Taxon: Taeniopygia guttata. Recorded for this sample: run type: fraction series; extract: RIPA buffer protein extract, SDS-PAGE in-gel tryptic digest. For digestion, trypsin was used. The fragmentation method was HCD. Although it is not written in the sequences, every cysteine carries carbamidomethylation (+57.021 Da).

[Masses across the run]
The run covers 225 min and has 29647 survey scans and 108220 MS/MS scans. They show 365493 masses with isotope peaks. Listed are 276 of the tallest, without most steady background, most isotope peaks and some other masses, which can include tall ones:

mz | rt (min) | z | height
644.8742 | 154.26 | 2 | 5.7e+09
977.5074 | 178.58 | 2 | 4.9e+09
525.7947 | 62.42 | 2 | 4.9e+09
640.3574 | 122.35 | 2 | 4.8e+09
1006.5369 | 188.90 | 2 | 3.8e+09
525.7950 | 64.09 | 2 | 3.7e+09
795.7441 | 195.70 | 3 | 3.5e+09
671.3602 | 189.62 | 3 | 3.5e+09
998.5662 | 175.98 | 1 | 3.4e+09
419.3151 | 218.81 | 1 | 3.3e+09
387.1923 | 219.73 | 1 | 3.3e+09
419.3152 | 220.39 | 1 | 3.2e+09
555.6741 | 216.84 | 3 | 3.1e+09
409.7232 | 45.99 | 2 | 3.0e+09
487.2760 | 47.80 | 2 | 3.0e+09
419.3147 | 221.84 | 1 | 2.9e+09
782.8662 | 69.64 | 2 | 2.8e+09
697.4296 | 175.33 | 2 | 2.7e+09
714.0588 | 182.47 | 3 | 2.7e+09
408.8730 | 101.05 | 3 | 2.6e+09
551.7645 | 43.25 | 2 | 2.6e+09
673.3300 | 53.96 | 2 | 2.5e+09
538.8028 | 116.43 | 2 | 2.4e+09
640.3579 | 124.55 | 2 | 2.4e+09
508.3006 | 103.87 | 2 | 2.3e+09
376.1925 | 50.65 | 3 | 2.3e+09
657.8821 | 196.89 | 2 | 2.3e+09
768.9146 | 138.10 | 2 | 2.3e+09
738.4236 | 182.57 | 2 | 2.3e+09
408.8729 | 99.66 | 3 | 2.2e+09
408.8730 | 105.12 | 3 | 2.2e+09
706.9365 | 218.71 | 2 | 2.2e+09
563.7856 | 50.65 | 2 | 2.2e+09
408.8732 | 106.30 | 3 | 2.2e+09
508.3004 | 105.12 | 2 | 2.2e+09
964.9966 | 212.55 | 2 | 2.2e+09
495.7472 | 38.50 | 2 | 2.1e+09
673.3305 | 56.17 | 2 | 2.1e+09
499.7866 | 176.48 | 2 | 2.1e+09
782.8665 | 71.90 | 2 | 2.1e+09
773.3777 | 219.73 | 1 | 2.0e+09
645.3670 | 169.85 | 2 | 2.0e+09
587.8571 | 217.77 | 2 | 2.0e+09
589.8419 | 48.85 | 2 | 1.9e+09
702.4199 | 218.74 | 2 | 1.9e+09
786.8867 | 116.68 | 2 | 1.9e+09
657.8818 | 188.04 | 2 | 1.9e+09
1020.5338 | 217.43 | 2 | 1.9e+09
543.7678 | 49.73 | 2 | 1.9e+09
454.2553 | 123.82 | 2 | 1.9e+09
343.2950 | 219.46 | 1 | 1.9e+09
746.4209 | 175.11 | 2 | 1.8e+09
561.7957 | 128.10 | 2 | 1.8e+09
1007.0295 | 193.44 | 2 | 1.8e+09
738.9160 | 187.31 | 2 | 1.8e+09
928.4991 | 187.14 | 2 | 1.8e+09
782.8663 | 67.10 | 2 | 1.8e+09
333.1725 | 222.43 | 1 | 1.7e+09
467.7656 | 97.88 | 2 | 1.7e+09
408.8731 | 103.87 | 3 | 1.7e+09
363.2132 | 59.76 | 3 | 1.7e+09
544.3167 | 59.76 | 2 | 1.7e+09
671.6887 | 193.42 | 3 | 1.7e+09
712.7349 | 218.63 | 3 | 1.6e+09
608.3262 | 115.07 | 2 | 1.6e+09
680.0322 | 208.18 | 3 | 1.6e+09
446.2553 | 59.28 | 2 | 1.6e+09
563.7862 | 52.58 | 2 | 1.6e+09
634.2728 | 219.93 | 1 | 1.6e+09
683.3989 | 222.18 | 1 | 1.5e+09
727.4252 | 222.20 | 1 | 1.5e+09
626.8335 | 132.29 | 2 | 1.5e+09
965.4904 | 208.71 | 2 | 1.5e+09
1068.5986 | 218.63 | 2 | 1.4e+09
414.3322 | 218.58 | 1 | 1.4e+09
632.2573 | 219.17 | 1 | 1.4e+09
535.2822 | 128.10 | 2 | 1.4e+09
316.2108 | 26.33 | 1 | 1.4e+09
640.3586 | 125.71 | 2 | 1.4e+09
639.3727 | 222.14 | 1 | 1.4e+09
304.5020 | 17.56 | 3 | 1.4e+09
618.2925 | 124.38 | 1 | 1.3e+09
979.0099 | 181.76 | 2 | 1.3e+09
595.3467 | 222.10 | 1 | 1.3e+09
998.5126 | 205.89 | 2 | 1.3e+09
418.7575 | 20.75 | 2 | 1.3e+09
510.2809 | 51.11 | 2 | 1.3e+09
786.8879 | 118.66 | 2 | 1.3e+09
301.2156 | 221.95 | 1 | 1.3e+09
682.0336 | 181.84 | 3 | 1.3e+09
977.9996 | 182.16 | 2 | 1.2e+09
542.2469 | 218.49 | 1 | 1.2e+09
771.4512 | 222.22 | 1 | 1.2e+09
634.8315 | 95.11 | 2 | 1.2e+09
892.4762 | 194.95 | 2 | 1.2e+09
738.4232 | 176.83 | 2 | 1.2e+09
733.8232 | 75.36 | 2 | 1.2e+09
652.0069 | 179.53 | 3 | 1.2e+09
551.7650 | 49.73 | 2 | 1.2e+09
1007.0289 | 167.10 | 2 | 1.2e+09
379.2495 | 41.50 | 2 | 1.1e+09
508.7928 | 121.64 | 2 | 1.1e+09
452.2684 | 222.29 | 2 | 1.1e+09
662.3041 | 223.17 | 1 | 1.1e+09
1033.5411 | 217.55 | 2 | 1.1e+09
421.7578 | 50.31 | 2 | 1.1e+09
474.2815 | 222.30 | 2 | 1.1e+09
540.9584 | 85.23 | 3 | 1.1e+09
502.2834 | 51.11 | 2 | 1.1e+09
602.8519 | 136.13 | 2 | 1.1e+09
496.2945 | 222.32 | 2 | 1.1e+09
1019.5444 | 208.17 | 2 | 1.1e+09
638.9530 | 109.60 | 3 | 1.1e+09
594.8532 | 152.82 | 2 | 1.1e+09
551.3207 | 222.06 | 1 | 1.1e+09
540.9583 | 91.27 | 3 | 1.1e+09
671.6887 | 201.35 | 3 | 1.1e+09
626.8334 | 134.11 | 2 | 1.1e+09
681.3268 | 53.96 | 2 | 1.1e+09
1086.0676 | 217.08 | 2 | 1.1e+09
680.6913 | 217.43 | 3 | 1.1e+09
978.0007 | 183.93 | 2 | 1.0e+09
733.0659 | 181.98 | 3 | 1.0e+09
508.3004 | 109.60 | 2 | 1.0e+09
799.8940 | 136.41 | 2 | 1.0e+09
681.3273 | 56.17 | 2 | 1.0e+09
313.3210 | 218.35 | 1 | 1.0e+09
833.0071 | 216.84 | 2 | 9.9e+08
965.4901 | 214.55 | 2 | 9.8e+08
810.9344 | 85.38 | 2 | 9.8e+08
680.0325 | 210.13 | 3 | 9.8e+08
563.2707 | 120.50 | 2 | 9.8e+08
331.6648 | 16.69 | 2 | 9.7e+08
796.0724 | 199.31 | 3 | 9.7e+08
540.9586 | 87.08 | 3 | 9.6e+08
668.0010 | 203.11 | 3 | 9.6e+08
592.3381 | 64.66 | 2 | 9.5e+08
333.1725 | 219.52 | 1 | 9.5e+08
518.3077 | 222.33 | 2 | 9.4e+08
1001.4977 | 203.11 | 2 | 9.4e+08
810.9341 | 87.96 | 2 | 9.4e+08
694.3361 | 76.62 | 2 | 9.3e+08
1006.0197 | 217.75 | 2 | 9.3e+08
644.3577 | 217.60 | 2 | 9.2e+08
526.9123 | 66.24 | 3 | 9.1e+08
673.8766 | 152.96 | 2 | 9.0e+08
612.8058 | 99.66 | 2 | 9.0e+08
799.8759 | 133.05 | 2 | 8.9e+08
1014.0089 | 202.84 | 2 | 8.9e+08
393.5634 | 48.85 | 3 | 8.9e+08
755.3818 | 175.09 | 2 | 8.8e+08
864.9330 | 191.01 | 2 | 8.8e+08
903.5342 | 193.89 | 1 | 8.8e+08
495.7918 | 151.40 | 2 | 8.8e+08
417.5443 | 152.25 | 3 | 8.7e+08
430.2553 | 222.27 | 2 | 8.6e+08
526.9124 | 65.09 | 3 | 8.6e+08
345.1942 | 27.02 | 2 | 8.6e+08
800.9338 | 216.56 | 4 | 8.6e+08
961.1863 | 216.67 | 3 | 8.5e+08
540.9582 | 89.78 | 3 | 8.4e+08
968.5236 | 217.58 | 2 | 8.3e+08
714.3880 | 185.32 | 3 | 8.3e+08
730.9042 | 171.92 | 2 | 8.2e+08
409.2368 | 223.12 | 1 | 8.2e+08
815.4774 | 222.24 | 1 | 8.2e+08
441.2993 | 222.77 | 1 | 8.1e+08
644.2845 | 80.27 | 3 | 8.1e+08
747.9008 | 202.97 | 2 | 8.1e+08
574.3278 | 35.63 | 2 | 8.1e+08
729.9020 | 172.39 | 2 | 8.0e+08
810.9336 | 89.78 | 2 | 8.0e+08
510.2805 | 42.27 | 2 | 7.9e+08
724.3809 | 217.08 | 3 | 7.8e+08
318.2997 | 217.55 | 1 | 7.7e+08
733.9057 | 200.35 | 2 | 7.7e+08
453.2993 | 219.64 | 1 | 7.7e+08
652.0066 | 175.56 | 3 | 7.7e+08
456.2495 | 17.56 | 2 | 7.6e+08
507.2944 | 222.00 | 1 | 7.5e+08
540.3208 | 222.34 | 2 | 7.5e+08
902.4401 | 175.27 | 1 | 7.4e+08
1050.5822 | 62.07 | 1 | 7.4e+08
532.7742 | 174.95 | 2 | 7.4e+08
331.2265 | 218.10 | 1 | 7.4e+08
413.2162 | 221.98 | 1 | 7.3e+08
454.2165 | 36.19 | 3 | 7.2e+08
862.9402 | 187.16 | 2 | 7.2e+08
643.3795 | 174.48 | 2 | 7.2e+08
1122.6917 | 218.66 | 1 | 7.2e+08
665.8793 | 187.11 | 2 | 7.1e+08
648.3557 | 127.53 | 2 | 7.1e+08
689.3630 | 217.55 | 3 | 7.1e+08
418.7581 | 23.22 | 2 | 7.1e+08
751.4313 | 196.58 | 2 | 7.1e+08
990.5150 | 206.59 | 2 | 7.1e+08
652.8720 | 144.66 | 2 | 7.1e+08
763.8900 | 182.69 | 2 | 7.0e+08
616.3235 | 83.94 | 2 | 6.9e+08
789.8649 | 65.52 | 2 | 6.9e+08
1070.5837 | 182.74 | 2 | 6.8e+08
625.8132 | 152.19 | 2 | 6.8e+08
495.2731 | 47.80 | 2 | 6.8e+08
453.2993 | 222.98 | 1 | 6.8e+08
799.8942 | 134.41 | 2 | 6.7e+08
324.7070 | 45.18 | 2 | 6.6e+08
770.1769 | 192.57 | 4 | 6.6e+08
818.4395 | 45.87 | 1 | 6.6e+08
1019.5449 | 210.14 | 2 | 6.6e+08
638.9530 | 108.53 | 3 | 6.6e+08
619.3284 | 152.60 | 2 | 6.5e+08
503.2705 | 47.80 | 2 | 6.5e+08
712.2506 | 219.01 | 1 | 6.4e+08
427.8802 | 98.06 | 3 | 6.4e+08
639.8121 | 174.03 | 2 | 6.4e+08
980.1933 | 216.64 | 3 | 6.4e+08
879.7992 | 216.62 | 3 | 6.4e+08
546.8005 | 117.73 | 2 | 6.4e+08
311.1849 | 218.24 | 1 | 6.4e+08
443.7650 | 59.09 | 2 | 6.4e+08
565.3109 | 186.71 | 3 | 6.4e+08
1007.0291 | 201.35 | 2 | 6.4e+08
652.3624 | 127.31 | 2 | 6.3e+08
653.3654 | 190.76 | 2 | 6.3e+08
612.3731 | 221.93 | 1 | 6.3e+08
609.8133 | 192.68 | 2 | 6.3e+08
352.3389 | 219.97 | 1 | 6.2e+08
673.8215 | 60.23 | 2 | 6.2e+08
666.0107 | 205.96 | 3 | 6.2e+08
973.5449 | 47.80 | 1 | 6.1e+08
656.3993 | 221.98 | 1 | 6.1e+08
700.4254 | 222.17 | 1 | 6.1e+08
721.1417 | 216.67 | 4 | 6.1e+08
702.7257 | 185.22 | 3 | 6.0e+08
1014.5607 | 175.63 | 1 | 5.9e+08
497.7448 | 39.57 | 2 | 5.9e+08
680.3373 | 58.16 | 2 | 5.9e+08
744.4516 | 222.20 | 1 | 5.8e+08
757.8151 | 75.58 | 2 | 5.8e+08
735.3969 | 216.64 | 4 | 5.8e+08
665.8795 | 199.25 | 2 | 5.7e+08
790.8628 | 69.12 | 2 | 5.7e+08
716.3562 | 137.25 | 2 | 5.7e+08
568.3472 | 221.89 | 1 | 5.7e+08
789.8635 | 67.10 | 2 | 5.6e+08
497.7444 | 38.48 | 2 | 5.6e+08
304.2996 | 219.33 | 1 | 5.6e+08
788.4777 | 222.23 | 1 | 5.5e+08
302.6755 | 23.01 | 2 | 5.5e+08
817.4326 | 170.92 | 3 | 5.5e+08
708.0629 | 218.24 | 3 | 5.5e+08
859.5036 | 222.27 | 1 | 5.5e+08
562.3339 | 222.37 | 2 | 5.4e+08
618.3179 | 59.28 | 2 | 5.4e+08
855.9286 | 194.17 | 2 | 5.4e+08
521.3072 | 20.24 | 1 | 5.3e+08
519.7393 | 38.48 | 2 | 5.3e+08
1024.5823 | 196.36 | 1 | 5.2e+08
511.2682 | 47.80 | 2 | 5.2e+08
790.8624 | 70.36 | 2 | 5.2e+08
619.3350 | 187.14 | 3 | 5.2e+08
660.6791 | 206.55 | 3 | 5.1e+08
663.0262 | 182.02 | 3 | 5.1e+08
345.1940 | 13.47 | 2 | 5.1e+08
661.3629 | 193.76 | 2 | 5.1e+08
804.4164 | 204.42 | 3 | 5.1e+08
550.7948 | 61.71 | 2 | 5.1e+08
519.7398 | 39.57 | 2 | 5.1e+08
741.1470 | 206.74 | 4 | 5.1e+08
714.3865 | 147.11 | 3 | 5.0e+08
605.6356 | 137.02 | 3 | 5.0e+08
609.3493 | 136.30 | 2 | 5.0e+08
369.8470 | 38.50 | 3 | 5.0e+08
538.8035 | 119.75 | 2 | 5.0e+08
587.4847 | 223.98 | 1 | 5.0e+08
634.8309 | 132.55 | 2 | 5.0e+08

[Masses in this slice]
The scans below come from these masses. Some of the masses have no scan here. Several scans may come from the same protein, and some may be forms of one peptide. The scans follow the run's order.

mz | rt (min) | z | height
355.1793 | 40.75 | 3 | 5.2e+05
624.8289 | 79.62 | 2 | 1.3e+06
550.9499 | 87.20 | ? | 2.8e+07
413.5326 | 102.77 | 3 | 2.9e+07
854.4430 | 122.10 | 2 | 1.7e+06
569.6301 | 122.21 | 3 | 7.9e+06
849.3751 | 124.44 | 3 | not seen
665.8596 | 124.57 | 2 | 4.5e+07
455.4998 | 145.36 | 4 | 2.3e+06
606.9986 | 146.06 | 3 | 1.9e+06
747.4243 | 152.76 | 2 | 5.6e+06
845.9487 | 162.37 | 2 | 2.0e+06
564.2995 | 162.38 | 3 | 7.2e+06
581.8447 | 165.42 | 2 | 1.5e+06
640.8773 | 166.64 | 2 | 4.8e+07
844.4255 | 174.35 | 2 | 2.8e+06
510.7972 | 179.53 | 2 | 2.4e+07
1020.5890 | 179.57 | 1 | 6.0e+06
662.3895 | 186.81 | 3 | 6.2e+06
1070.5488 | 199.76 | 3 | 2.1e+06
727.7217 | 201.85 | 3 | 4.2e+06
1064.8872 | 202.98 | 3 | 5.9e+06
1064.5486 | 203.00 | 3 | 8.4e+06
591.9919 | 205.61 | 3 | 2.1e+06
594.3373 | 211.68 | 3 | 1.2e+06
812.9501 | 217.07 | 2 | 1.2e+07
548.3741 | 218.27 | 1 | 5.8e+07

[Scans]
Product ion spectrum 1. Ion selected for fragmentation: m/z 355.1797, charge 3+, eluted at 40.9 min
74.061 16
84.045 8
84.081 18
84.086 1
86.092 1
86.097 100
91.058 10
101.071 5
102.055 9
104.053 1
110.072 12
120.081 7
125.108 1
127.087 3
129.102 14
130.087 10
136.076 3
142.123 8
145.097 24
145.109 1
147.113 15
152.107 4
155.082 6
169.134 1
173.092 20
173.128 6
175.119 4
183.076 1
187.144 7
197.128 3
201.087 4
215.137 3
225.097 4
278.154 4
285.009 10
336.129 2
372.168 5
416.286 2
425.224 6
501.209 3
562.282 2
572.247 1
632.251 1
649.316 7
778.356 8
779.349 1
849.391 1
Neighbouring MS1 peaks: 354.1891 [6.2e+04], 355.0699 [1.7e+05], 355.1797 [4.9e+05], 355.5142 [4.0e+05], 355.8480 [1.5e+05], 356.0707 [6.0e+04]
Candidates:
- LTAESHFMK, 0.99
Protein: Acyl carrier protein (NDUFAB1, B5G0K6)
Identified fragments: y(1) at 147.113, y(1)++ at 74.061, y(2) at 278.154, y(3) at 425.224, y(4) at 562.282, y(5) at 649.316, y(6) at 778.356, y(7) at 849.391, b(2) at 215.137, y(1)-H2O at 129.102, y(1)-NH3 at 130.087, b(2)-H2O at 197.128, a(2) at 187.144, int TA-CO at 145.097, int TA-H2O at 155.082, int TA at 173.092, int AE-H2O at 183.076, int AE at 201.087, int SH at 225.097, int SHF at 372.168, int ESHF at 501.209, Imm-E-H2O at 84.045, Imm-K-NH3 at 84.081, Imm-L/I at 86.097, Imm-E at 102.055, Imm-M at 104.053, Imm-H at 110.072, Imm-F at 120.081

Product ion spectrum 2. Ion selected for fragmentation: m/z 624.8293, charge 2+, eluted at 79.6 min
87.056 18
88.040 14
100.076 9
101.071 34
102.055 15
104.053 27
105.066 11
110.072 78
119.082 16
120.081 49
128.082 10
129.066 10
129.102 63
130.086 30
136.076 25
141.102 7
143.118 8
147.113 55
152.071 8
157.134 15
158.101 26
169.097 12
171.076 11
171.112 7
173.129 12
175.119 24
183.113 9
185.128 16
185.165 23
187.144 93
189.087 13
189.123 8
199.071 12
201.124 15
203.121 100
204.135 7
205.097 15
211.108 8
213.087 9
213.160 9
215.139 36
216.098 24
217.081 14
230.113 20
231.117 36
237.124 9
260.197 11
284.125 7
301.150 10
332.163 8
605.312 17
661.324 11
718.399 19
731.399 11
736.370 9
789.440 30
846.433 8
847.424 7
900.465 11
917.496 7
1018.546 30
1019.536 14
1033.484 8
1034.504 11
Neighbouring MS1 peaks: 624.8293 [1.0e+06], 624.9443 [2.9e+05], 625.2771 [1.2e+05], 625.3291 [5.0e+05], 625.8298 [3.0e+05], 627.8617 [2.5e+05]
Candidates:
- MVTQALSEEIK, 0.99
Protein: BolA-like protein 3 (BOLA3, A0A674HMV4)
Identified fragments: y(1) at 147.113, y(2) at 260.197, y(5) at 605.312, y(6) at 718.399, y(7) at 789.440, y(8) at 917.496, y(9) at 1018.546, b(2) at 231.117, b(3) at 332.163, y(1)-H2O at 129.102, y(1)-NH3 at 130.086, y(8)-NH3 at 900.465, a(2) at 203.121, int TQA at 301.150, Imm-Q at 101.071, Imm-E at 102.055, Imm-M at 104.053

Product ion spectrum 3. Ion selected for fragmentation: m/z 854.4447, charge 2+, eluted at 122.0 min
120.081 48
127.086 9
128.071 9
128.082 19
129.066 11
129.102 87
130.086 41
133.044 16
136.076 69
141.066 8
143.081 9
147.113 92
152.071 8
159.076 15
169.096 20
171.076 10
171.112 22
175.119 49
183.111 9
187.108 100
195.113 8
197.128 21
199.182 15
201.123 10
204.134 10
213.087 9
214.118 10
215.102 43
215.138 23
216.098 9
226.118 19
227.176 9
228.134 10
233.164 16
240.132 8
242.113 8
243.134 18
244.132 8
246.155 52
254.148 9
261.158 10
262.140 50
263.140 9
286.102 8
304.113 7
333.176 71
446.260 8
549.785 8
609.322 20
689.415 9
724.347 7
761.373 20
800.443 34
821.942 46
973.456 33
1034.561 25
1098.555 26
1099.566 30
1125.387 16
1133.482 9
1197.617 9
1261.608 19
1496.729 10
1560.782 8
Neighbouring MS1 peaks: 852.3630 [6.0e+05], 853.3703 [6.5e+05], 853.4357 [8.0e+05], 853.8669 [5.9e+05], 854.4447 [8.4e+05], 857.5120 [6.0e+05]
Candidates:
- LM(+15.99)RPQEIVDYIADK via the M+1 peak, 0.85
Protein: Acyl carrier protein (NDUFAB1, B5G0K6)
Identified fragments: y(1) at 147.113, y(2) at 262.140, y(3) at 333.176, y(4) at 446.260, y(5) at 609.322, y(6) at 724.347, b(9) at 1098.555, b(9)++ at 549.785, b(10) at 1261.608, b(13) at 1560.782, y(1)-H2O at 129.102, y(1)-NH3 at 130.086, y(2)-H2O at 244.132, b(2)-CH4SO at 197.128, b(9)-CH4SO at 1034.561, b(10)-CH4SO at 1197.617, prec-CH4SO++ at 821.942, Imm-Y at 136.076, b(9) M+1 at 1099.566

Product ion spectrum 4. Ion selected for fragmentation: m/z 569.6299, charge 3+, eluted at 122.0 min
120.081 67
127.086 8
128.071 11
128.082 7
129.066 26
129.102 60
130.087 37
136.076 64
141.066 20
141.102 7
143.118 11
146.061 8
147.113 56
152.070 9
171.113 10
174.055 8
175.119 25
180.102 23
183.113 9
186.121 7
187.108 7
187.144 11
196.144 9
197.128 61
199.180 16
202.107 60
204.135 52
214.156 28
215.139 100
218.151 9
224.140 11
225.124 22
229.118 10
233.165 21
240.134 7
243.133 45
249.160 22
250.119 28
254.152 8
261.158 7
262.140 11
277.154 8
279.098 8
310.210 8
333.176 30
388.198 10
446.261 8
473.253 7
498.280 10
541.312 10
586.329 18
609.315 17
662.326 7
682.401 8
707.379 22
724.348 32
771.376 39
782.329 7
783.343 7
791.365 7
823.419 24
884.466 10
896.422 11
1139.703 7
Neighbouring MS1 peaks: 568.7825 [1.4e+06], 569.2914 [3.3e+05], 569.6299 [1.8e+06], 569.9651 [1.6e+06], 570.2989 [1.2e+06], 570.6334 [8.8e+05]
Candidates:
- LM(+15.99)RPQEIVDYIADK, 0.99
Protein: Acyl carrier protein (NDUFAB1, B5G0K6)
Identified fragments: y(1) at 147.113, y(2) at 262.140, y(3) at 333.176, y(4) at 446.261, y(6) at 724.348, y(7) at 823.419, b(6) at 771.376, b(7) at 884.466, y(1)-H2O at 129.102, y(1)-NH3 at 130.087, b(2)-CH4SO at 197.128, b(6)-CH4SO at 707.379, Imm-Y at 136.076

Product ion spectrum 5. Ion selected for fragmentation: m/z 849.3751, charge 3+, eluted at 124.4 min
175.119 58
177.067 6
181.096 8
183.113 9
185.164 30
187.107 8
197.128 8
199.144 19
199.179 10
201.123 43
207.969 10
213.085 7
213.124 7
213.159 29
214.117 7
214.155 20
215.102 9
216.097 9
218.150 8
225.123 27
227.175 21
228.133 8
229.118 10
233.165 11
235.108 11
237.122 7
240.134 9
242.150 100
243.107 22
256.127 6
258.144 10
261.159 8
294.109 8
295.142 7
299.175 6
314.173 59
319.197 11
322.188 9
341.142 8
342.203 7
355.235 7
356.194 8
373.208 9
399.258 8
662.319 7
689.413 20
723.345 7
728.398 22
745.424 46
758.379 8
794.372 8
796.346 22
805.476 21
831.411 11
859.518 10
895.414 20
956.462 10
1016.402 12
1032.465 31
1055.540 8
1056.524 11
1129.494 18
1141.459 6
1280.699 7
Candidates:
- VVDISGGCGDM(+15.99)YEIHVESEEFR via the M+2 peak, 0.90
Protein: BolA-like protein 3 (BOLA3, A0A674HMV4)
Identified fragments: y(1) at 175.119, y(2) at 322.188, y(6) at 796.346, y(7) at 895.414, y(8) at 1032.465, b(2) at 199.144, b(3) at 314.173, int ISG-H2O at 240.134, int ISG at 258.144

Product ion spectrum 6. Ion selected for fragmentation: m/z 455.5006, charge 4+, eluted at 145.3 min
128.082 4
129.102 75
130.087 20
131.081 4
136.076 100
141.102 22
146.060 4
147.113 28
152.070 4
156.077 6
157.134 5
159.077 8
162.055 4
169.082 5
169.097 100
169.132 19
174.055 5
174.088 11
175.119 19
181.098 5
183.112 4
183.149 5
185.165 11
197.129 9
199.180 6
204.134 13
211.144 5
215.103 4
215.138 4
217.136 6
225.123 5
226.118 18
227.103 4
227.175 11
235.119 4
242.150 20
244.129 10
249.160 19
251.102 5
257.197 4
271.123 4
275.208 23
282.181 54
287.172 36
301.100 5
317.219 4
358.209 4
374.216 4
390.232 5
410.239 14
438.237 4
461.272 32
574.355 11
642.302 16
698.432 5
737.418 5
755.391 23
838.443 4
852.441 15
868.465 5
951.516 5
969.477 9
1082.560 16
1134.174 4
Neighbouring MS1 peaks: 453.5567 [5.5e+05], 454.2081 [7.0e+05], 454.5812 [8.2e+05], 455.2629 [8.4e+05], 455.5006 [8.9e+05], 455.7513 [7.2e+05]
Candidates:
- LMRPQEIVDYIADKK, 0.99
Protein: Acyl carrier protein (NDUFAB1, B5G0K6)
Identified fragments: y(1) at 147.113, y(2) at 275.208, y(3) at 390.232, y(4) at 461.272, y(5) at 574.355, y(6) at 737.418, y(7) at 852.441, y(8) at 951.516, b(6) at 755.391, b(7) at 868.465, b(9) at 1082.560, y(1)-H2O at 129.102, y(1)-NH3 at 130.087, y(2)-H2O at 257.197, a(2) at 217.136, Imm-Y at 136.076

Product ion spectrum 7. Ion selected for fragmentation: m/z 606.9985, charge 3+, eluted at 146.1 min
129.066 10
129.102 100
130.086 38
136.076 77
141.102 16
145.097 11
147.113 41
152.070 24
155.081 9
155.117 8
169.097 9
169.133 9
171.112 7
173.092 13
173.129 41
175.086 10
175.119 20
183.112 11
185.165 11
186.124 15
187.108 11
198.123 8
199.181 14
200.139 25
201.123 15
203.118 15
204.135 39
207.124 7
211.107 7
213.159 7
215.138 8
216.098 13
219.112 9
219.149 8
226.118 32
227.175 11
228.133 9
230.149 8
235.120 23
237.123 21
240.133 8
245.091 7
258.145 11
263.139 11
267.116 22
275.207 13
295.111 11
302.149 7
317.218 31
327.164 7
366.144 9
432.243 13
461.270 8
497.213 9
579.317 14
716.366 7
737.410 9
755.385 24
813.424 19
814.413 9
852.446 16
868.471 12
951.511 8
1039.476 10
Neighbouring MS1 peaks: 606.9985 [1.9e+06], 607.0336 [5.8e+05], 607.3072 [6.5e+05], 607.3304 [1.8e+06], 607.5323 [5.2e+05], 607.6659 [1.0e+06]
Same neutral mass as scan 6, at another charge. The peaks in common include scan 6's b(6), b(7), y(1), y(2), y(4), y(6), y(7) and y(8).
Candidates:
- LMRPQEIVDYIADKK, 0.99
Protein: Acyl carrier protein (NDUFAB1, B5G0K6)
Identified fragments: y(1) at 147.113, y(2) at 275.207, y(4) at 461.270, y(6) at 737.410, y(7) at 852.446, y(8) at 951.511, b(3)++ at 201.123, b(6) at 755.385, b(7) at 868.471, y(1)-H2O at 129.102, y(1)-NH3 at 130.086, y(3)-NH3++ at 187.108, Imm-Y at 136.076

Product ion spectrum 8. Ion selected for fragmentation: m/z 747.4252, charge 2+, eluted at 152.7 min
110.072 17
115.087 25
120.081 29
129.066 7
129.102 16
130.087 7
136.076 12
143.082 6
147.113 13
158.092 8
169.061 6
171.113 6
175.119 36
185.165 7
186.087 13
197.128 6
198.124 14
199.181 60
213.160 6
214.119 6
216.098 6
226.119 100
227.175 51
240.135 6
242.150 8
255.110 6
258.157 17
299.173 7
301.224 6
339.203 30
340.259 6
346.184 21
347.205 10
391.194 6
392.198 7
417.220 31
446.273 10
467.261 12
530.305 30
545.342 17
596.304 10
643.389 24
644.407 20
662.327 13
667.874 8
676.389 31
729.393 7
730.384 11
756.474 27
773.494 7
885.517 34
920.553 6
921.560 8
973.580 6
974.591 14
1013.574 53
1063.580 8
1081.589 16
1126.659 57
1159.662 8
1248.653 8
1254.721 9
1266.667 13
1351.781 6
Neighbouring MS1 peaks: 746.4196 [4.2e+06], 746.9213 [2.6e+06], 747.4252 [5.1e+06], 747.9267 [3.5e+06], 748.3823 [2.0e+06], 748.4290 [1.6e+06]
Candidates:
- AAPQLQELLLAGNR, 0.99
Protein: Leucine rich repeat containing 47 (LRRC47, H0YWZ2)
Identified fragments: y(1) at 175.119, y(3) at 346.184, y(4) at 417.220, y(5) at 530.305, y(6) at 643.389, y(7) at 756.474, y(8) at 885.517, y(9) at 1013.574, y(10) at 1126.659, y(11) at 1254.721, y(12) at 1351.781, y(12)++ at 676.389, b(2) at 143.082, b(3) at 240.135, y(1)-NH3 at 158.092, y(12)-NH3++ at 667.874, a(2) at 115.087, int LAG at 242.150, int PQL at 339.203, int LLL at 340.259, int PQLQ at 467.261, int PQLQE at 596.304

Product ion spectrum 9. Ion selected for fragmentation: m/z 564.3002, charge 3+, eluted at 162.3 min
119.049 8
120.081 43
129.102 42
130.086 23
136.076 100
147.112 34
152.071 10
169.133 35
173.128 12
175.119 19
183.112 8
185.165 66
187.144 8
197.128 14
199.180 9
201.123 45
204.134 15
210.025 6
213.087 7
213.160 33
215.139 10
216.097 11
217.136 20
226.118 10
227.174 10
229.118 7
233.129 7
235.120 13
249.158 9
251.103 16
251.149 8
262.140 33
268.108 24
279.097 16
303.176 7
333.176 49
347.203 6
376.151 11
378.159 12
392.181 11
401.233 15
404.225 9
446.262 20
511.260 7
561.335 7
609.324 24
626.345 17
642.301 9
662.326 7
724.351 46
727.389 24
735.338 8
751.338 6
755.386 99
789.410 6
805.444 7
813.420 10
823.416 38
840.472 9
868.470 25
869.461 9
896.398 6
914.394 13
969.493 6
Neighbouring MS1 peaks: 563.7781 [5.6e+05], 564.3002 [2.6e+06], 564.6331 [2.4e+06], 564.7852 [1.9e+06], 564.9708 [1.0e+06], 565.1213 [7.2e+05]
Against scan 4, the neutral mass is about 15.99 Da lighter. The peaks in common include that scan's y(1), y(2), y(3), y(4), y(6) and y(7). Moved by the same mass: scan 4's b(6) to 755.386, b(7) to 868.470.
Candidates:
- LMRPQEIVDYIADK, 0.99
Protein: Acyl carrier protein (NDUFAB1, B5G0K6)
Identified fragments: y(1) at 147.112, y(2) at 262.140, y(3) at 333.176, y(4) at 446.262, y(5) at 609.324, y(6) at 724.351, y(7) at 823.416, y(13)++ at 789.410, b(3) at 401.233, b(5) at 626.345, b(6) at 755.386, b(7) at 868.470, y(1)-H2O at 129.102, y(1)-NH3 at 130.086, a(2) at 217.136, a(6) at 727.389, a(7) at 840.472, int IV-CO at 185.165, int IV at 213.160, int PQ at 226.118, int DY-CO at 251.103, int DY at 279.097, int DYI at 392.181, int RPQE at 511.260, Imm-Y at 136.076

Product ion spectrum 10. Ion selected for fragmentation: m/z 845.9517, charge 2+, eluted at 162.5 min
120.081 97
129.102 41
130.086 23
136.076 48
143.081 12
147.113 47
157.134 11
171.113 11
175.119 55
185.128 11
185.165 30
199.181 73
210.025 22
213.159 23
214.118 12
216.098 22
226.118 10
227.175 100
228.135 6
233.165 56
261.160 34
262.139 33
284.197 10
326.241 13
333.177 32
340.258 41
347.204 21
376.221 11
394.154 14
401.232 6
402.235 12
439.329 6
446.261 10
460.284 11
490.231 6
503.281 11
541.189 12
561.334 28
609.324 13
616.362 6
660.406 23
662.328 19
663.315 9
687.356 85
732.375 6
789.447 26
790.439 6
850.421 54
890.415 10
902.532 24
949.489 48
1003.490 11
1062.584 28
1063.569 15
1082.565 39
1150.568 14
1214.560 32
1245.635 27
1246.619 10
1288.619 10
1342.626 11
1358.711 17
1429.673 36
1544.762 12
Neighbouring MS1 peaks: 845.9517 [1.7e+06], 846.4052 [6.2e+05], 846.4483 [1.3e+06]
Same neutral mass as scan 9, in a different charge state and at about the same time. The peaks in common include scan 9's b(3), y(1), y(2), y(3), y(4) and y(5).
Candidates:
- LMRPQEIVDYIADK, 0.90
Protein: Acyl carrier protein (NDUFAB1, B5G0K6)
Identified fragments: y(1) at 147.113, y(2) at 262.139, y(3) at 333.177, y(4) at 446.261, y(5) at 609.324, b(3) at 401.232, b(9) at 1082.565, b(10) at 1245.635, b(11) at 1358.711, y(1)-H2O at 129.102, y(1)-NH3 at 130.086, Imm-Y at 136.076

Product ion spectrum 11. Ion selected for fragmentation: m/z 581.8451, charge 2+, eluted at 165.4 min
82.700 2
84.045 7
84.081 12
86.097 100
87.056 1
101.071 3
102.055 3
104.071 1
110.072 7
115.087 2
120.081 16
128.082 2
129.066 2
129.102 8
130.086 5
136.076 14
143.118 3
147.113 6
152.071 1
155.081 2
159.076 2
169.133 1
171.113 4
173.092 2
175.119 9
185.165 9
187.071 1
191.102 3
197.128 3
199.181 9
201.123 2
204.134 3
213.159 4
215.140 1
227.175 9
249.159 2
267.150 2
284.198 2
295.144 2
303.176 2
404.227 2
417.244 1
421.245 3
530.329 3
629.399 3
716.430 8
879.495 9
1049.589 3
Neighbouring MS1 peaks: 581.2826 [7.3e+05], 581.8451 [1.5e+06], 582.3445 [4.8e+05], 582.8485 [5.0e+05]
Candidates:
- LGIYSVLLER, 0.99
Protein: Mitochondrial 2-oxoglutarate/malate carrier protein (A0A674GXU9)
Identified fragments: y(1) at 175.119, y(3) at 417.244, y(4) at 530.329, y(5) at 629.399, y(6) at 716.430, y(7) at 879.495, y(9) at 1049.589, b(2) at 171.113, b(3) at 284.198, a(2) at 143.118, int VL-CO at 185.165, int LL-CO at 199.181, int VL at 213.159, int LL at 227.175, Imm-E-H2O at 84.045, Imm-L/I at 86.097, Imm-E at 102.055, Imm-Y at 136.076

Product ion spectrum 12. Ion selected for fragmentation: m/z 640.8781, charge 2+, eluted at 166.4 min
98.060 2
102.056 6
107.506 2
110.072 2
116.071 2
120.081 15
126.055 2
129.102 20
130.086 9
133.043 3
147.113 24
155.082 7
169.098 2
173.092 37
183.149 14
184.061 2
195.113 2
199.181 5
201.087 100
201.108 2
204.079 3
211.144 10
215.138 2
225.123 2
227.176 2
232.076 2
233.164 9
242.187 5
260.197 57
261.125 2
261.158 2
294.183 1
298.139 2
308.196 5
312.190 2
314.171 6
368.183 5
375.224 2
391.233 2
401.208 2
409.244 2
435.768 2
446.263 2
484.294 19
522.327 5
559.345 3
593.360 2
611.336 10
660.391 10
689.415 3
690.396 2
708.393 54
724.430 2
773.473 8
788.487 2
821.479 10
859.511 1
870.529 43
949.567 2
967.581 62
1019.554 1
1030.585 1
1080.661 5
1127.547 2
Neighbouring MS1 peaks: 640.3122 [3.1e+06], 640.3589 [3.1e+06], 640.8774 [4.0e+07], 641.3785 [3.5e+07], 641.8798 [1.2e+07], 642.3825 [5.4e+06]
Candidates:
- AELPPLTLADIK, 0.99
Protein: Acyl carrier protein (NDUFAB1, B5G0K6)
Identified fragments: y(1) at 147.113, y(2) at 260.197, y(3) at 375.224, y(4) at 446.263, y(5) at 559.345, y(6) at 660.391, y(7) at 773.473, y(8) at 870.529, y(8)++ at 435.768, y(9) at 967.581, y(9)++ at 484.294, y(10) at 1080.661, b(2) at 201.087, b(3) at 314.171, y(1)-H2O at 129.102, y(1)-NH3 at 130.086, y(2)-H2O at 242.187, y(9)-H2O at 949.567, a(2) at 173.092, int LP-CO at 183.149, int PP at 195.113, int LP at 211.144, int LT at 215.138, int PLT-H2O at 294.183, int LPP at 308.196, int PLT at 312.190, int PPLT at 409.244, int PPLTL at 522.327, int PLTLAD at 611.336, Imm-E at 102.056

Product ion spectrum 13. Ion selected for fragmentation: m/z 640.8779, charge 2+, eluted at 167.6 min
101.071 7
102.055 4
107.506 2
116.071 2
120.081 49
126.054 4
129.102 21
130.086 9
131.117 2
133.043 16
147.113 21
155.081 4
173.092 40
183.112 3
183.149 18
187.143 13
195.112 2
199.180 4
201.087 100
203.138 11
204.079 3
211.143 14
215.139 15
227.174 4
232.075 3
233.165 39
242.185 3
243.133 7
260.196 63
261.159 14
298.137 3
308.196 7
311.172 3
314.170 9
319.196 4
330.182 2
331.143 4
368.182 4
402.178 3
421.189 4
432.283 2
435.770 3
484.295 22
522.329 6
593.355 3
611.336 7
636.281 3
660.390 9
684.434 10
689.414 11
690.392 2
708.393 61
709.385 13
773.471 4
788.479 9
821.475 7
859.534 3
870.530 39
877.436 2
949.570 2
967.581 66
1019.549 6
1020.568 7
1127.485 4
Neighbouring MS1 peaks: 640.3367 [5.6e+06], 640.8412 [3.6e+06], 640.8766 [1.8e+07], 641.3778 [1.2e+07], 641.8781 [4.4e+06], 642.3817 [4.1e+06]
The same precursor as scan 12. Recurring here: scan 12's y(1), y(2), y(6), y(7), y(8), y(8)++, y(9) and y(9)++.
Candidates:
- AELPPLTLADIK, 0.99
Protein: Acyl carrier protein (NDUFAB1, B5G0K6)
Identified fragments: y(1) at 147.113, y(2) at 260.196, y(6) at 660.390, y(7) at 773.471, y(8) at 870.530, y(8)++ at 435.770, y(9) at 967.581, y(9)++ at 484.295, b(2) at 201.087, b(3) at 314.170, y(1)-H2O at 129.102, y(1)-NH3 at 130.086, y(2)-H2O at 242.185, y(9)-H2O at 949.570, a(2) at 173.092, int LP-CO at 183.149, int LT-CO at 187.143, int PP at 195.112, int LP at 211.143, int LT at 215.139, int EL at 243.133, int LPP at 308.196, int PPLTL at 522.329, int PLTLAD at 611.336, Imm-E at 102.055

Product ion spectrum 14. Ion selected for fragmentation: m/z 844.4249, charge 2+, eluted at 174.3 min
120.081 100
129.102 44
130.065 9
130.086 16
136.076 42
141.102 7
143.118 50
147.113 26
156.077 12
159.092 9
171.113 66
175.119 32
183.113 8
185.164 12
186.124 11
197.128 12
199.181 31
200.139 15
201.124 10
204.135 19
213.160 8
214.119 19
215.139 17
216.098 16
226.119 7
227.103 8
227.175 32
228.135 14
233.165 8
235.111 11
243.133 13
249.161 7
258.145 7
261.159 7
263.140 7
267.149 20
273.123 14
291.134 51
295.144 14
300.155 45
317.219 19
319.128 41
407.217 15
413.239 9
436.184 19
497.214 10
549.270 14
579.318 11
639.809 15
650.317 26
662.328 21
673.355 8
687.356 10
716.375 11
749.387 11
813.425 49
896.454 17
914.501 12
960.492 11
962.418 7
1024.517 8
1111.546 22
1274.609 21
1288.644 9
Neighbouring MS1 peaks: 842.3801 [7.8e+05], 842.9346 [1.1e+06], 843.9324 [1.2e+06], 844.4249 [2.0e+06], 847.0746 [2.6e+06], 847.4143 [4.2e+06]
Candidates:
- GLELYSQFVTLCEK via the M+1 peak, 0.99
Protein: D-aminoacyl-tRNA deacylase 2 (DTD2, H0ZNS1)
Identified fragments: y(1) at 147.113, y(3) at 436.184, y(4) at 549.270, y(5) at 650.317, y(6) at 749.387, y(7) at 896.454, y(8) at 1024.517, y(9) at 1111.546, y(10) at 1274.609, b(2) at 171.113, b(3) at 300.155, b(4) at 413.239, y(1)-H2O at 129.102, y(1)-NH3 at 130.086, y(2)-H2O at 258.145, a(2) at 143.118, Imm-F at 120.081, Imm-Y at 136.076

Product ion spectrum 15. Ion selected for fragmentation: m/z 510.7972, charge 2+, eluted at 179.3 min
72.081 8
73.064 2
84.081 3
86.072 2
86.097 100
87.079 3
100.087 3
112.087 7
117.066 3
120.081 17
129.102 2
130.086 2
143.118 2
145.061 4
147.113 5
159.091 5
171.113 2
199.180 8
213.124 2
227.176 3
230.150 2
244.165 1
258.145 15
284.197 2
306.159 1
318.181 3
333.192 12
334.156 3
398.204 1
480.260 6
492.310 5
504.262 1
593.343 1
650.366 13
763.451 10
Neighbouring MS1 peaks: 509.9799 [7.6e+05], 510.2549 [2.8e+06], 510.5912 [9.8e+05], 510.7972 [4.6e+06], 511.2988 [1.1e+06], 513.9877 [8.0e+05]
Candidates:
- SGLLGIFWK, 0.99
Protein: Protein kish-A (TMEM167A, B5G2S6)
Identified fragments: y(1) at 147.113, y(2) at 333.192, y(3) at 480.260, y(4) at 593.343, y(5) at 650.366, y(6) at 763.451, b(2) at 145.061, b(3) at 258.145, y(1)-H2O at 129.102, y(1)-NH3 at 130.086, a(2) at 117.066, a(3) at 230.150, int GL-CO at 143.118, int GL at 171.113, int LL-CO at 199.180, int LL at 227.176, int GLL at 284.197, int FW-CO at 306.159, int GIF at 318.181, int FW at 334.156, int GIFW at 504.262, Imm-K-NH3 at 84.081, Imm-L/I at 86.097, Imm-F at 120.081, Imm-W at 159.091

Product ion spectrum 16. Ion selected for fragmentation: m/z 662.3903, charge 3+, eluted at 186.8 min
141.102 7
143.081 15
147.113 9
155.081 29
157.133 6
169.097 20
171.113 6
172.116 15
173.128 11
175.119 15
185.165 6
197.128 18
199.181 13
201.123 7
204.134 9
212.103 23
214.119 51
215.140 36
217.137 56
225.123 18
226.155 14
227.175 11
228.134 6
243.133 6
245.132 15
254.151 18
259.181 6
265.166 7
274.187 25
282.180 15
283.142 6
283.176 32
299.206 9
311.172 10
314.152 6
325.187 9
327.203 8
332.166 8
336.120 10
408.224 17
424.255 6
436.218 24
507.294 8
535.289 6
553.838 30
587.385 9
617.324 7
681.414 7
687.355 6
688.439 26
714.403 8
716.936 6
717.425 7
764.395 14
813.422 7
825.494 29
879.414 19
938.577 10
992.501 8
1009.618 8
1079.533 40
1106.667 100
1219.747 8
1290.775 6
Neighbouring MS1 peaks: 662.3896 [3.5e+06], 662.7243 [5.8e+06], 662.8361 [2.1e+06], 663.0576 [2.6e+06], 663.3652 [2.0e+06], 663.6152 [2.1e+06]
Candidates:
- ELGPGVAAALPALHTLVLSR, 0.99
Protein: Leucine rich repeat containing 47 (LRRC47, H0YWZ2)
Identified fragments: y(1) at 175.119, y(5) at 587.385, y(6) at 688.439, y(7) at 825.494, y(8) at 938.577, y(9) at 1009.618, y(10) at 1106.667, y(10)++ at 553.838, y(11) at 1219.747, y(12) at 1290.775, y(13)++ at 681.414, y(14)++ at 716.936, b(2) at 243.133, b(2)-H2O at 225.123, b(5)-H2O at 436.218, b(6)-H2O at 535.289, a(2) at 215.140, int GPG at 212.103, int AAA at 214.119, int GVA at 228.134, int PGV at 254.151, int ALP at 282.180, int GPGV at 311.172, int LGPG at 325.187, int AAAL at 327.203
Probable second peptide in the scan: MLSLDFLDDVR/2 at m/z 662.34, with b(2) at 245.132, y(2) at 274.187, b(3) at 332.166, y(5) at 617.324, y(6) at 764.395, y(7) at 879.414, y(8) at 992.501, y(9) at 1079.533

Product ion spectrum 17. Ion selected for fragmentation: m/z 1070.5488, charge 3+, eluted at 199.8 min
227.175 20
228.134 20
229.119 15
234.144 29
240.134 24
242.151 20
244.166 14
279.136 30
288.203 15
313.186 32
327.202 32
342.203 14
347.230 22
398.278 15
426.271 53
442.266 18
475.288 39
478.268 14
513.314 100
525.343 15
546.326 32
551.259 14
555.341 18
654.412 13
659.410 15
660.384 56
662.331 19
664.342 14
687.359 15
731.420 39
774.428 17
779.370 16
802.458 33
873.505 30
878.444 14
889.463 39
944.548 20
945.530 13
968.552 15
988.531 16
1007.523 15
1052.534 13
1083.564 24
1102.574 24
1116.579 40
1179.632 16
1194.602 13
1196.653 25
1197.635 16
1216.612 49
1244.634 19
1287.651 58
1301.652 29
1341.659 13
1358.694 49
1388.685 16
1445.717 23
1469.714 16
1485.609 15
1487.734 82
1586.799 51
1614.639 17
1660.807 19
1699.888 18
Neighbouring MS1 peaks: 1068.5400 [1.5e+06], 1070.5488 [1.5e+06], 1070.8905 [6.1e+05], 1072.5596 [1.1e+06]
Candidates:
- LLDLSGNGLEALPAALGGTGSGGAGDAAAAFPQLR via the M+1 peak, 0.45
- LLDLSGN(+0.98)GLEALPAALGGTGSGGAGDAAAAFPQLR, 0.45
Protein: Leucine rich repeat containing 47 (LRRC47, H0YWZ2)
Identified fragments for the first candidate: y(2) at 288.203, y(4) at 513.314, y(5) at 660.384, y(6) at 731.420, y(7) at 802.458, y(11) at 1116.579, y(13) at 1244.634, y(14) at 1301.652, y(15) at 1388.685, y(16) at 1445.717, y(19) at 1660.807, b(2) at 227.175, b(3) at 342.203, b(11) at 1083.564, b(12) at 1196.653, y(20)-H2O++ at 878.444, b(12)-NH3 at 1179.632, int LGG at 228.134, int PAA at 240.134, int ALG at 242.151, int AALG at 313.186

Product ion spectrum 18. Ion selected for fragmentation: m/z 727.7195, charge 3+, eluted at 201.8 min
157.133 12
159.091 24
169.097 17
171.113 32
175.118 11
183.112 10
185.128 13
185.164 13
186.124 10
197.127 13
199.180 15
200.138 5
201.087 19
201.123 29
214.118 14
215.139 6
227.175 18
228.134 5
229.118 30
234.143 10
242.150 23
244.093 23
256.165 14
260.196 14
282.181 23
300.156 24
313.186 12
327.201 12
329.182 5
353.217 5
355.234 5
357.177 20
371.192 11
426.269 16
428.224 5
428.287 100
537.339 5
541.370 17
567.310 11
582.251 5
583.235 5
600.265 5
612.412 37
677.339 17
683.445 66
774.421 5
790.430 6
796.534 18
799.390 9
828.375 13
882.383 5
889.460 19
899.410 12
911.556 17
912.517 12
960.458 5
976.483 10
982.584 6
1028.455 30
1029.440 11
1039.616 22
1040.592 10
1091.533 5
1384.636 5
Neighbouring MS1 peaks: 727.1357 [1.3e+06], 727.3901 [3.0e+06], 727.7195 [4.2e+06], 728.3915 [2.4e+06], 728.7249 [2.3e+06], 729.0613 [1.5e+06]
Candidates:
- LDAADNEVAELGADIAALPALK via the M+1 peak, 0.99
Protein: Leucine rich repeat containing 47 (LRRC47, H0YWZ2)
Identified fragments: y(2) at 260.196, y(4) at 428.287, y(5) at 541.370, y(6) at 612.412, y(7) at 683.445, y(8) at 796.534, y(9) at 911.556, y(10) at 982.584, y(11) at 1039.616, b(2) at 229.118, b(3) at 300.156, b(4) at 371.192, b(6) at 600.265, b(8) at 828.375, b(9) at 899.410, b(10) at 1028.455, b(14) at 1384.636, b(6)-H2O at 582.251, b(6)-NH3 at 583.235, b(9)-NH3 at 882.383, a(2) at 201.123, int IA-CO at 157.133, int PA at 169.097, int VA at 171.113, int IA at 185.128, int AE at 201.087, int LGA at 242.150, int NE at 244.093, int IAA at 256.165, int ALP at 282.181, int AALP at 353.217, int LGAD at 357.177

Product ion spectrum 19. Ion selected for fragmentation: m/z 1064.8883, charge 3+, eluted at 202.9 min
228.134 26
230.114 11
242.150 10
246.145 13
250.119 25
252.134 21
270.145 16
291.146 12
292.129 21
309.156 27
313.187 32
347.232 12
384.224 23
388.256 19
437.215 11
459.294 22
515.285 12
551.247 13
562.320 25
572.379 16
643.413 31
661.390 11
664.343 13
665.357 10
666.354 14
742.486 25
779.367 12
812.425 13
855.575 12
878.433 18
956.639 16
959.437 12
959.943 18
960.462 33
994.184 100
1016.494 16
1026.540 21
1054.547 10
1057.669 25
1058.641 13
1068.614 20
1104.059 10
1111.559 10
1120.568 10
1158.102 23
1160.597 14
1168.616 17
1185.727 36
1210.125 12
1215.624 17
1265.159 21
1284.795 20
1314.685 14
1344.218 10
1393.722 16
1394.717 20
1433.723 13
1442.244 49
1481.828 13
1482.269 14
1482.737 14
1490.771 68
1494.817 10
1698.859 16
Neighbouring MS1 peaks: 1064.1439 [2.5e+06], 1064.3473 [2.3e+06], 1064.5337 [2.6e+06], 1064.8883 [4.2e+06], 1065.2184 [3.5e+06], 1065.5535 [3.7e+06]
Candidates:
- NPPPGTVVDTVVTRPEWYDFFIVSQTVK via the M+1 peak, 0.90
Protein: Piwi-like protein 1 (PIWIL1, H0Z300)
Identified fragments: y(3) at 347.232, y(5) at 562.320, y(6) at 661.390, y(9) at 1068.614, y(19)++ at 1158.102, y(20)++ at 1215.624, y(21)++ at 1265.159, y(22)++ at 1314.685, y(24)++ at 1393.722, y(25)++ at 1442.244, y(26)++ at 1490.771, y(26)+++ at 994.184, y(27)+++ at 1026.540, b(3) at 309.156, y(25)-NH3++ at 1433.723, y(26)-NH3++ at 1482.269, b(3)-H2O at 291.146, b(3)-NH3 at 292.129, b(10)-H2O at 960.462, int PPG at 252.134

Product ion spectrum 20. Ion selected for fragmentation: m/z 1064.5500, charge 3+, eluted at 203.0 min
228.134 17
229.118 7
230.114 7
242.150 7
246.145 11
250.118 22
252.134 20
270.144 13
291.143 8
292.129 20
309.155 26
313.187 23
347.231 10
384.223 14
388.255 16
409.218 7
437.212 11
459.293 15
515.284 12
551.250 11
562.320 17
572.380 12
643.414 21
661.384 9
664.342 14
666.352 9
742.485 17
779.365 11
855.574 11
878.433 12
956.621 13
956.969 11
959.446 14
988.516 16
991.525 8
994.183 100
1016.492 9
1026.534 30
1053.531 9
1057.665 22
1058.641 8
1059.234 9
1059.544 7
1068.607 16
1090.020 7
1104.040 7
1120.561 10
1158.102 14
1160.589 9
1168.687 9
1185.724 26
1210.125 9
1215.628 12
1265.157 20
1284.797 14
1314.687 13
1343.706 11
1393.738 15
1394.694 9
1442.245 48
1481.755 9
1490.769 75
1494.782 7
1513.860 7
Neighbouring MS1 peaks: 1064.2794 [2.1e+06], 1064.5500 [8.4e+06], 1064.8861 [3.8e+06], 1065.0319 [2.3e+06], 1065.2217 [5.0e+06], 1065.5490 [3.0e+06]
Candidates:
- NPPPGTVVDTVVTRPEWYDFFIVSQTVK, 0.90
Protein: Piwi-like protein 1 (PIWIL1, H0Z300)
Identified fragments: y(3) at 347.231, y(5) at 562.320, y(6) at 661.384, y(9) at 1068.607, y(19)++ at 1158.102, y(20)++ at 1215.628, y(21)++ at 1265.157, y(22)++ at 1314.687, y(24)++ at 1393.738, y(25)++ at 1442.245, y(26)++ at 1490.769, y(26)+++ at 994.183, y(27)+++ at 1026.534, b(3) at 309.155, y(26)-H2O++ at 1481.755, b(3)-H2O at 291.143, b(3)-NH3 at 292.129, b(11)-H2O at 1059.544, b(19)-H2O++ at 1053.531, int PPG at 252.134

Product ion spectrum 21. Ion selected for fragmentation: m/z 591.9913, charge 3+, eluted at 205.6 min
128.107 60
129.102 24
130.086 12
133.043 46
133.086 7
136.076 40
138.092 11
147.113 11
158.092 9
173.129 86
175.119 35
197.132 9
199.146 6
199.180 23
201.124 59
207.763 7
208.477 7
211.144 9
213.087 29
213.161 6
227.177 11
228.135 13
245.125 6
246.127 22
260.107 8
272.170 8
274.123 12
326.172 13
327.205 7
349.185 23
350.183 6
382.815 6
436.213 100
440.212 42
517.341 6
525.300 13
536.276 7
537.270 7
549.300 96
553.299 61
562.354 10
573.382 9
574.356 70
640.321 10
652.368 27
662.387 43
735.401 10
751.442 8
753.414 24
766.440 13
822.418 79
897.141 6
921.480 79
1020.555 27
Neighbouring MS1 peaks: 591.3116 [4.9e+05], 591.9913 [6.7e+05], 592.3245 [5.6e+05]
Candidates:
- VTPDINIVVCILSSSR via the M+1 peak, 0.99
Protein: Piwi-like protein 1 (PIWIL1, H0Z300)
Identified fragments: y(1) at 175.119, y(3) at 349.185, y(4) at 436.213, y(5) at 549.300, y(6) at 662.387, y(7) at 822.418, y(8) at 921.480, y(9) at 1020.555, b(2) at 201.124, b(6) at 640.321, b(7) at 753.414, y(1)-NH3 at 158.092, y(2)-NH3 at 245.125, b(7)-H2O at 735.401, a(2) at 173.129, int VV at 199.146, int IL-CO at 199.180, int PD at 213.087, int IV at 213.161, int IL at 227.177, int IN at 228.135, int CI-CO at 246.127, int VC at 260.107, int CI at 274.123, int PDI at 326.172, int NIV at 327.205, int PDIN at 440.212, int PDINI at 553.299, int PDINIV at 652.368, Imm-C(cam) at 133.043

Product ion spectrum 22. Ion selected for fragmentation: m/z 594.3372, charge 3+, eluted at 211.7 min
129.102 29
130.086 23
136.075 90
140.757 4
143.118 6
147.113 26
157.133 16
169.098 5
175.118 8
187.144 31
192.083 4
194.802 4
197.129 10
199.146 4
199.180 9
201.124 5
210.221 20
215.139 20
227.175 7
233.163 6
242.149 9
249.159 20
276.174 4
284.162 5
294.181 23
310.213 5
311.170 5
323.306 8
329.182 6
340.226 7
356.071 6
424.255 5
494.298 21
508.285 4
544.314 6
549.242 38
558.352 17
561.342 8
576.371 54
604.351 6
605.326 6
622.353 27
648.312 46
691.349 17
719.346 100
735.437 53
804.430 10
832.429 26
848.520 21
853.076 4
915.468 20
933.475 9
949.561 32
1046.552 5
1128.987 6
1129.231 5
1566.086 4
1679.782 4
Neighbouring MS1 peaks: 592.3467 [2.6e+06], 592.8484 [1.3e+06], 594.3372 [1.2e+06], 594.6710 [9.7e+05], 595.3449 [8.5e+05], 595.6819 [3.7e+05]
Candidates:
- RNYDVAITLLQSLFK, 0.99
Protein: Piwi-like protein 1 (PIWIL1, H0Z300)
Identified fragments: y(1) at 147.113, y(2) at 294.181, y(4) at 494.298, y(5) at 622.353, y(6) at 735.437, y(7) at 848.520, y(8) at 949.561, b(4) at 549.242, b(5) at 648.312, b(6) at 719.346, b(7) at 832.429, b(8) at 933.475, b(9) at 1046.552, y(1)-H2O at 129.102, y(1)-NH3 at 130.086, y(5)-H2O at 604.351, y(5)-NH3 at 605.326, y(10)-H2O++ at 558.352, y(14)-NH3++ at 804.430, b(8)-H2O at 915.468, a(6) at 691.349, int IT-CO at 187.144, int IT-H2O at 197.129, int LL-CO at 199.180, int SL at 201.124, int IT at 215.139, int LL at 227.175, int LQ at 242.149, int LQS-H2O at 311.170, int LQS at 329.182, Imm-Y at 136.075

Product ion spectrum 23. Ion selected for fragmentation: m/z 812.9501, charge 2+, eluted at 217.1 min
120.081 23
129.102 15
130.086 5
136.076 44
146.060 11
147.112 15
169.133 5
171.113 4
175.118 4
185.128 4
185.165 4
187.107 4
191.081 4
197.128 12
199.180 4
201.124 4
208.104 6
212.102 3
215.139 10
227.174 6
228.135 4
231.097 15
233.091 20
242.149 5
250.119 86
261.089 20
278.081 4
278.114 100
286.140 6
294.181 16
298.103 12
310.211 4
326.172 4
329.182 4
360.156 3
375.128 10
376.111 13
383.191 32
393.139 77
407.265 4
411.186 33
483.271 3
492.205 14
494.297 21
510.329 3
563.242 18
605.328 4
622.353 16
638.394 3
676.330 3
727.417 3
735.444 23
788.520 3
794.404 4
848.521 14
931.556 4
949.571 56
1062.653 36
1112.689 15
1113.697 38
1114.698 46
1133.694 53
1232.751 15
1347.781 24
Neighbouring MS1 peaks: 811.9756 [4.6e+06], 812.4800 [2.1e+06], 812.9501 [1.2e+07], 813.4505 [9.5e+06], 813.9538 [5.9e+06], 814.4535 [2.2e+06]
Against scan 22, the neutral mass is about 156.10 Da lighter. The peaks in common include that scan's y(1), y(2), y(4), y(5), y(6), y(7) and y(8). Shifted by that mass: scan 22's b(4) to 393.139 (b(3) here), b(5) to 492.205 (b(4) here), b(6) to 563.242 (b(5) here), b(7) to 676.330 (b(6) here).
Candidates:
- NYDVAITLLQSLFK, 0.99
Protein: Piwi-like protein 1 (PIWIL1, H0Z300)
Identified fragments: y(1) at 147.112, y(2) at 294.181, y(3) at 407.265, y(4) at 494.297, y(5) at 622.353, y(6) at 735.444, y(7) at 848.521, y(8) at 949.571, y(9) at 1062.653, y(10) at 1133.694, y(11) at 1232.751, y(12) at 1347.781, b(2) at 278.114, b(3) at 393.139, b(4) at 492.205, b(5) at 563.242, b(6) at 676.330, y(1)-H2O at 129.102, y(1)-NH3 at 130.086, y(5)-NH3 at 605.328, y(8)-H2O at 931.556, b(2)-NH3 at 261.089, b(3)-H2O at 375.128, b(3)-NH3 at 376.111, a(2) at 250.119, int VA at 171.113, int AI at 185.128, int IT-H2O at 197.128, int LL-CO at 199.180, int SL at 201.124, int IT at 215.139, int LL at 227.174, int LQ at 242.149, int DVA at 286.140, int LQS at 329.182, Imm-F at 120.081, Imm-Y at 136.076

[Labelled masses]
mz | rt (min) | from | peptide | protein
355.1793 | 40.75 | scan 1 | LTAESHFMK | NDUFAB1
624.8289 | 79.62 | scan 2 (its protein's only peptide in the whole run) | MVTQALSEEIK | BOLA3 (rests on one peptide)
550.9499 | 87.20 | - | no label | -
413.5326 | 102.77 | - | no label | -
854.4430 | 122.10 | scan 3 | LM(+15.99)RPQEIVDYIADK via the M+1 peak | NDUFAB1
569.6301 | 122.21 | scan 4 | LM(+15.99)RPQEIVDYIADK | NDUFAB1
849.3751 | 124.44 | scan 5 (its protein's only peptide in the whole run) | VVDISGGCGDM(+15.99)YEIHVESEEFR via the M+2 peak | BOLA3 (rests on one peptide)
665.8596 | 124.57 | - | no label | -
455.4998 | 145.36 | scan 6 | LMRPQEIVDYIADKK | NDUFAB1
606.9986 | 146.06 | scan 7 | LMRPQEIVDYIADKK | NDUFAB1
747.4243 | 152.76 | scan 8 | AAPQLQELLLAGNR | LRRC47
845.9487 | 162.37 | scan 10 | LMRPQEIVDYIADK | NDUFAB1
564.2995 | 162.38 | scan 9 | LMRPQEIVDYIADK | NDUFAB1
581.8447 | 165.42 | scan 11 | LGIYSVLLER | Mitochondrial 2-oxoglutarate/malate carrier protein (A0A674GXU9)
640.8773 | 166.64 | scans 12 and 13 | AELPPLTLADIK | NDUFAB1
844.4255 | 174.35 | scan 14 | GLELYSQFVTLCEK via the M+1 peak | DTD2
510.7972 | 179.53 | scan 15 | SGLLGIFWK | TMEM167A
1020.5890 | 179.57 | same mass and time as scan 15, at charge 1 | SGLLGIFWK | TMEM167A
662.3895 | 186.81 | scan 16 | ELGPGVAAALPALHTLVLSR | LRRC47
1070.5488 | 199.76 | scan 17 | LLDLSGNGLEALPAALGGTGSGGAGDAAAAFPQLR via the M+1 peak (uncertain) | LRRC47
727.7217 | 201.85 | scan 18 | LDAADNEVAELGADIAALPALK via the M+1 peak | LRRC47
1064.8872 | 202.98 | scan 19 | NPPPGTVVDTVVTRPEWYDFFIVSQTVK via the M+1 peak | PIWIL1
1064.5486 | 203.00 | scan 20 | NPPPGTVVDTVVTRPEWYDFFIVSQTVK | PIWIL1
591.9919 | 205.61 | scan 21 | VTPDINIVVCILSSSR via the M+1 peak | PIWIL1
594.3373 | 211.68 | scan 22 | RNYDVAITLLQSLFK | PIWIL1
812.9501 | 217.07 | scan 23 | NYDVAITLLQSLFK | PIWIL1
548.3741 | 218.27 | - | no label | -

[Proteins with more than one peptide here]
- Scans 1, 3, 4, 6, 7, 9, 10, 12 and 13: 4 peptides of Acyl carrier protein (NDUFAB1, B5G0K6). These scans cover residues 57-68, 86-94 and 126-140 of its 144 residues.
- Scans 2 and 5: 2 peptides of BolA-like protein 3 (BOLA3, A0A674HMV4). These scans cover residues 47-68 and 78-88 of its 102 residues.
- Scans 8, 16, 17 and 18: 4 peptides of Leucine rich repeat containing 47 (LRRC47, H0YWZ2). These scans cover residues 62-81, 102-136, 155-168 and 192-213 of its 573 residues.
- Scans 19, 20, 21, 22 and 23: 4 peptides of Piwi-like protein 1 (PIWIL1, H0Z300). These scans cover residues 542-556, 588-603 and 797-824 of its 900 residues.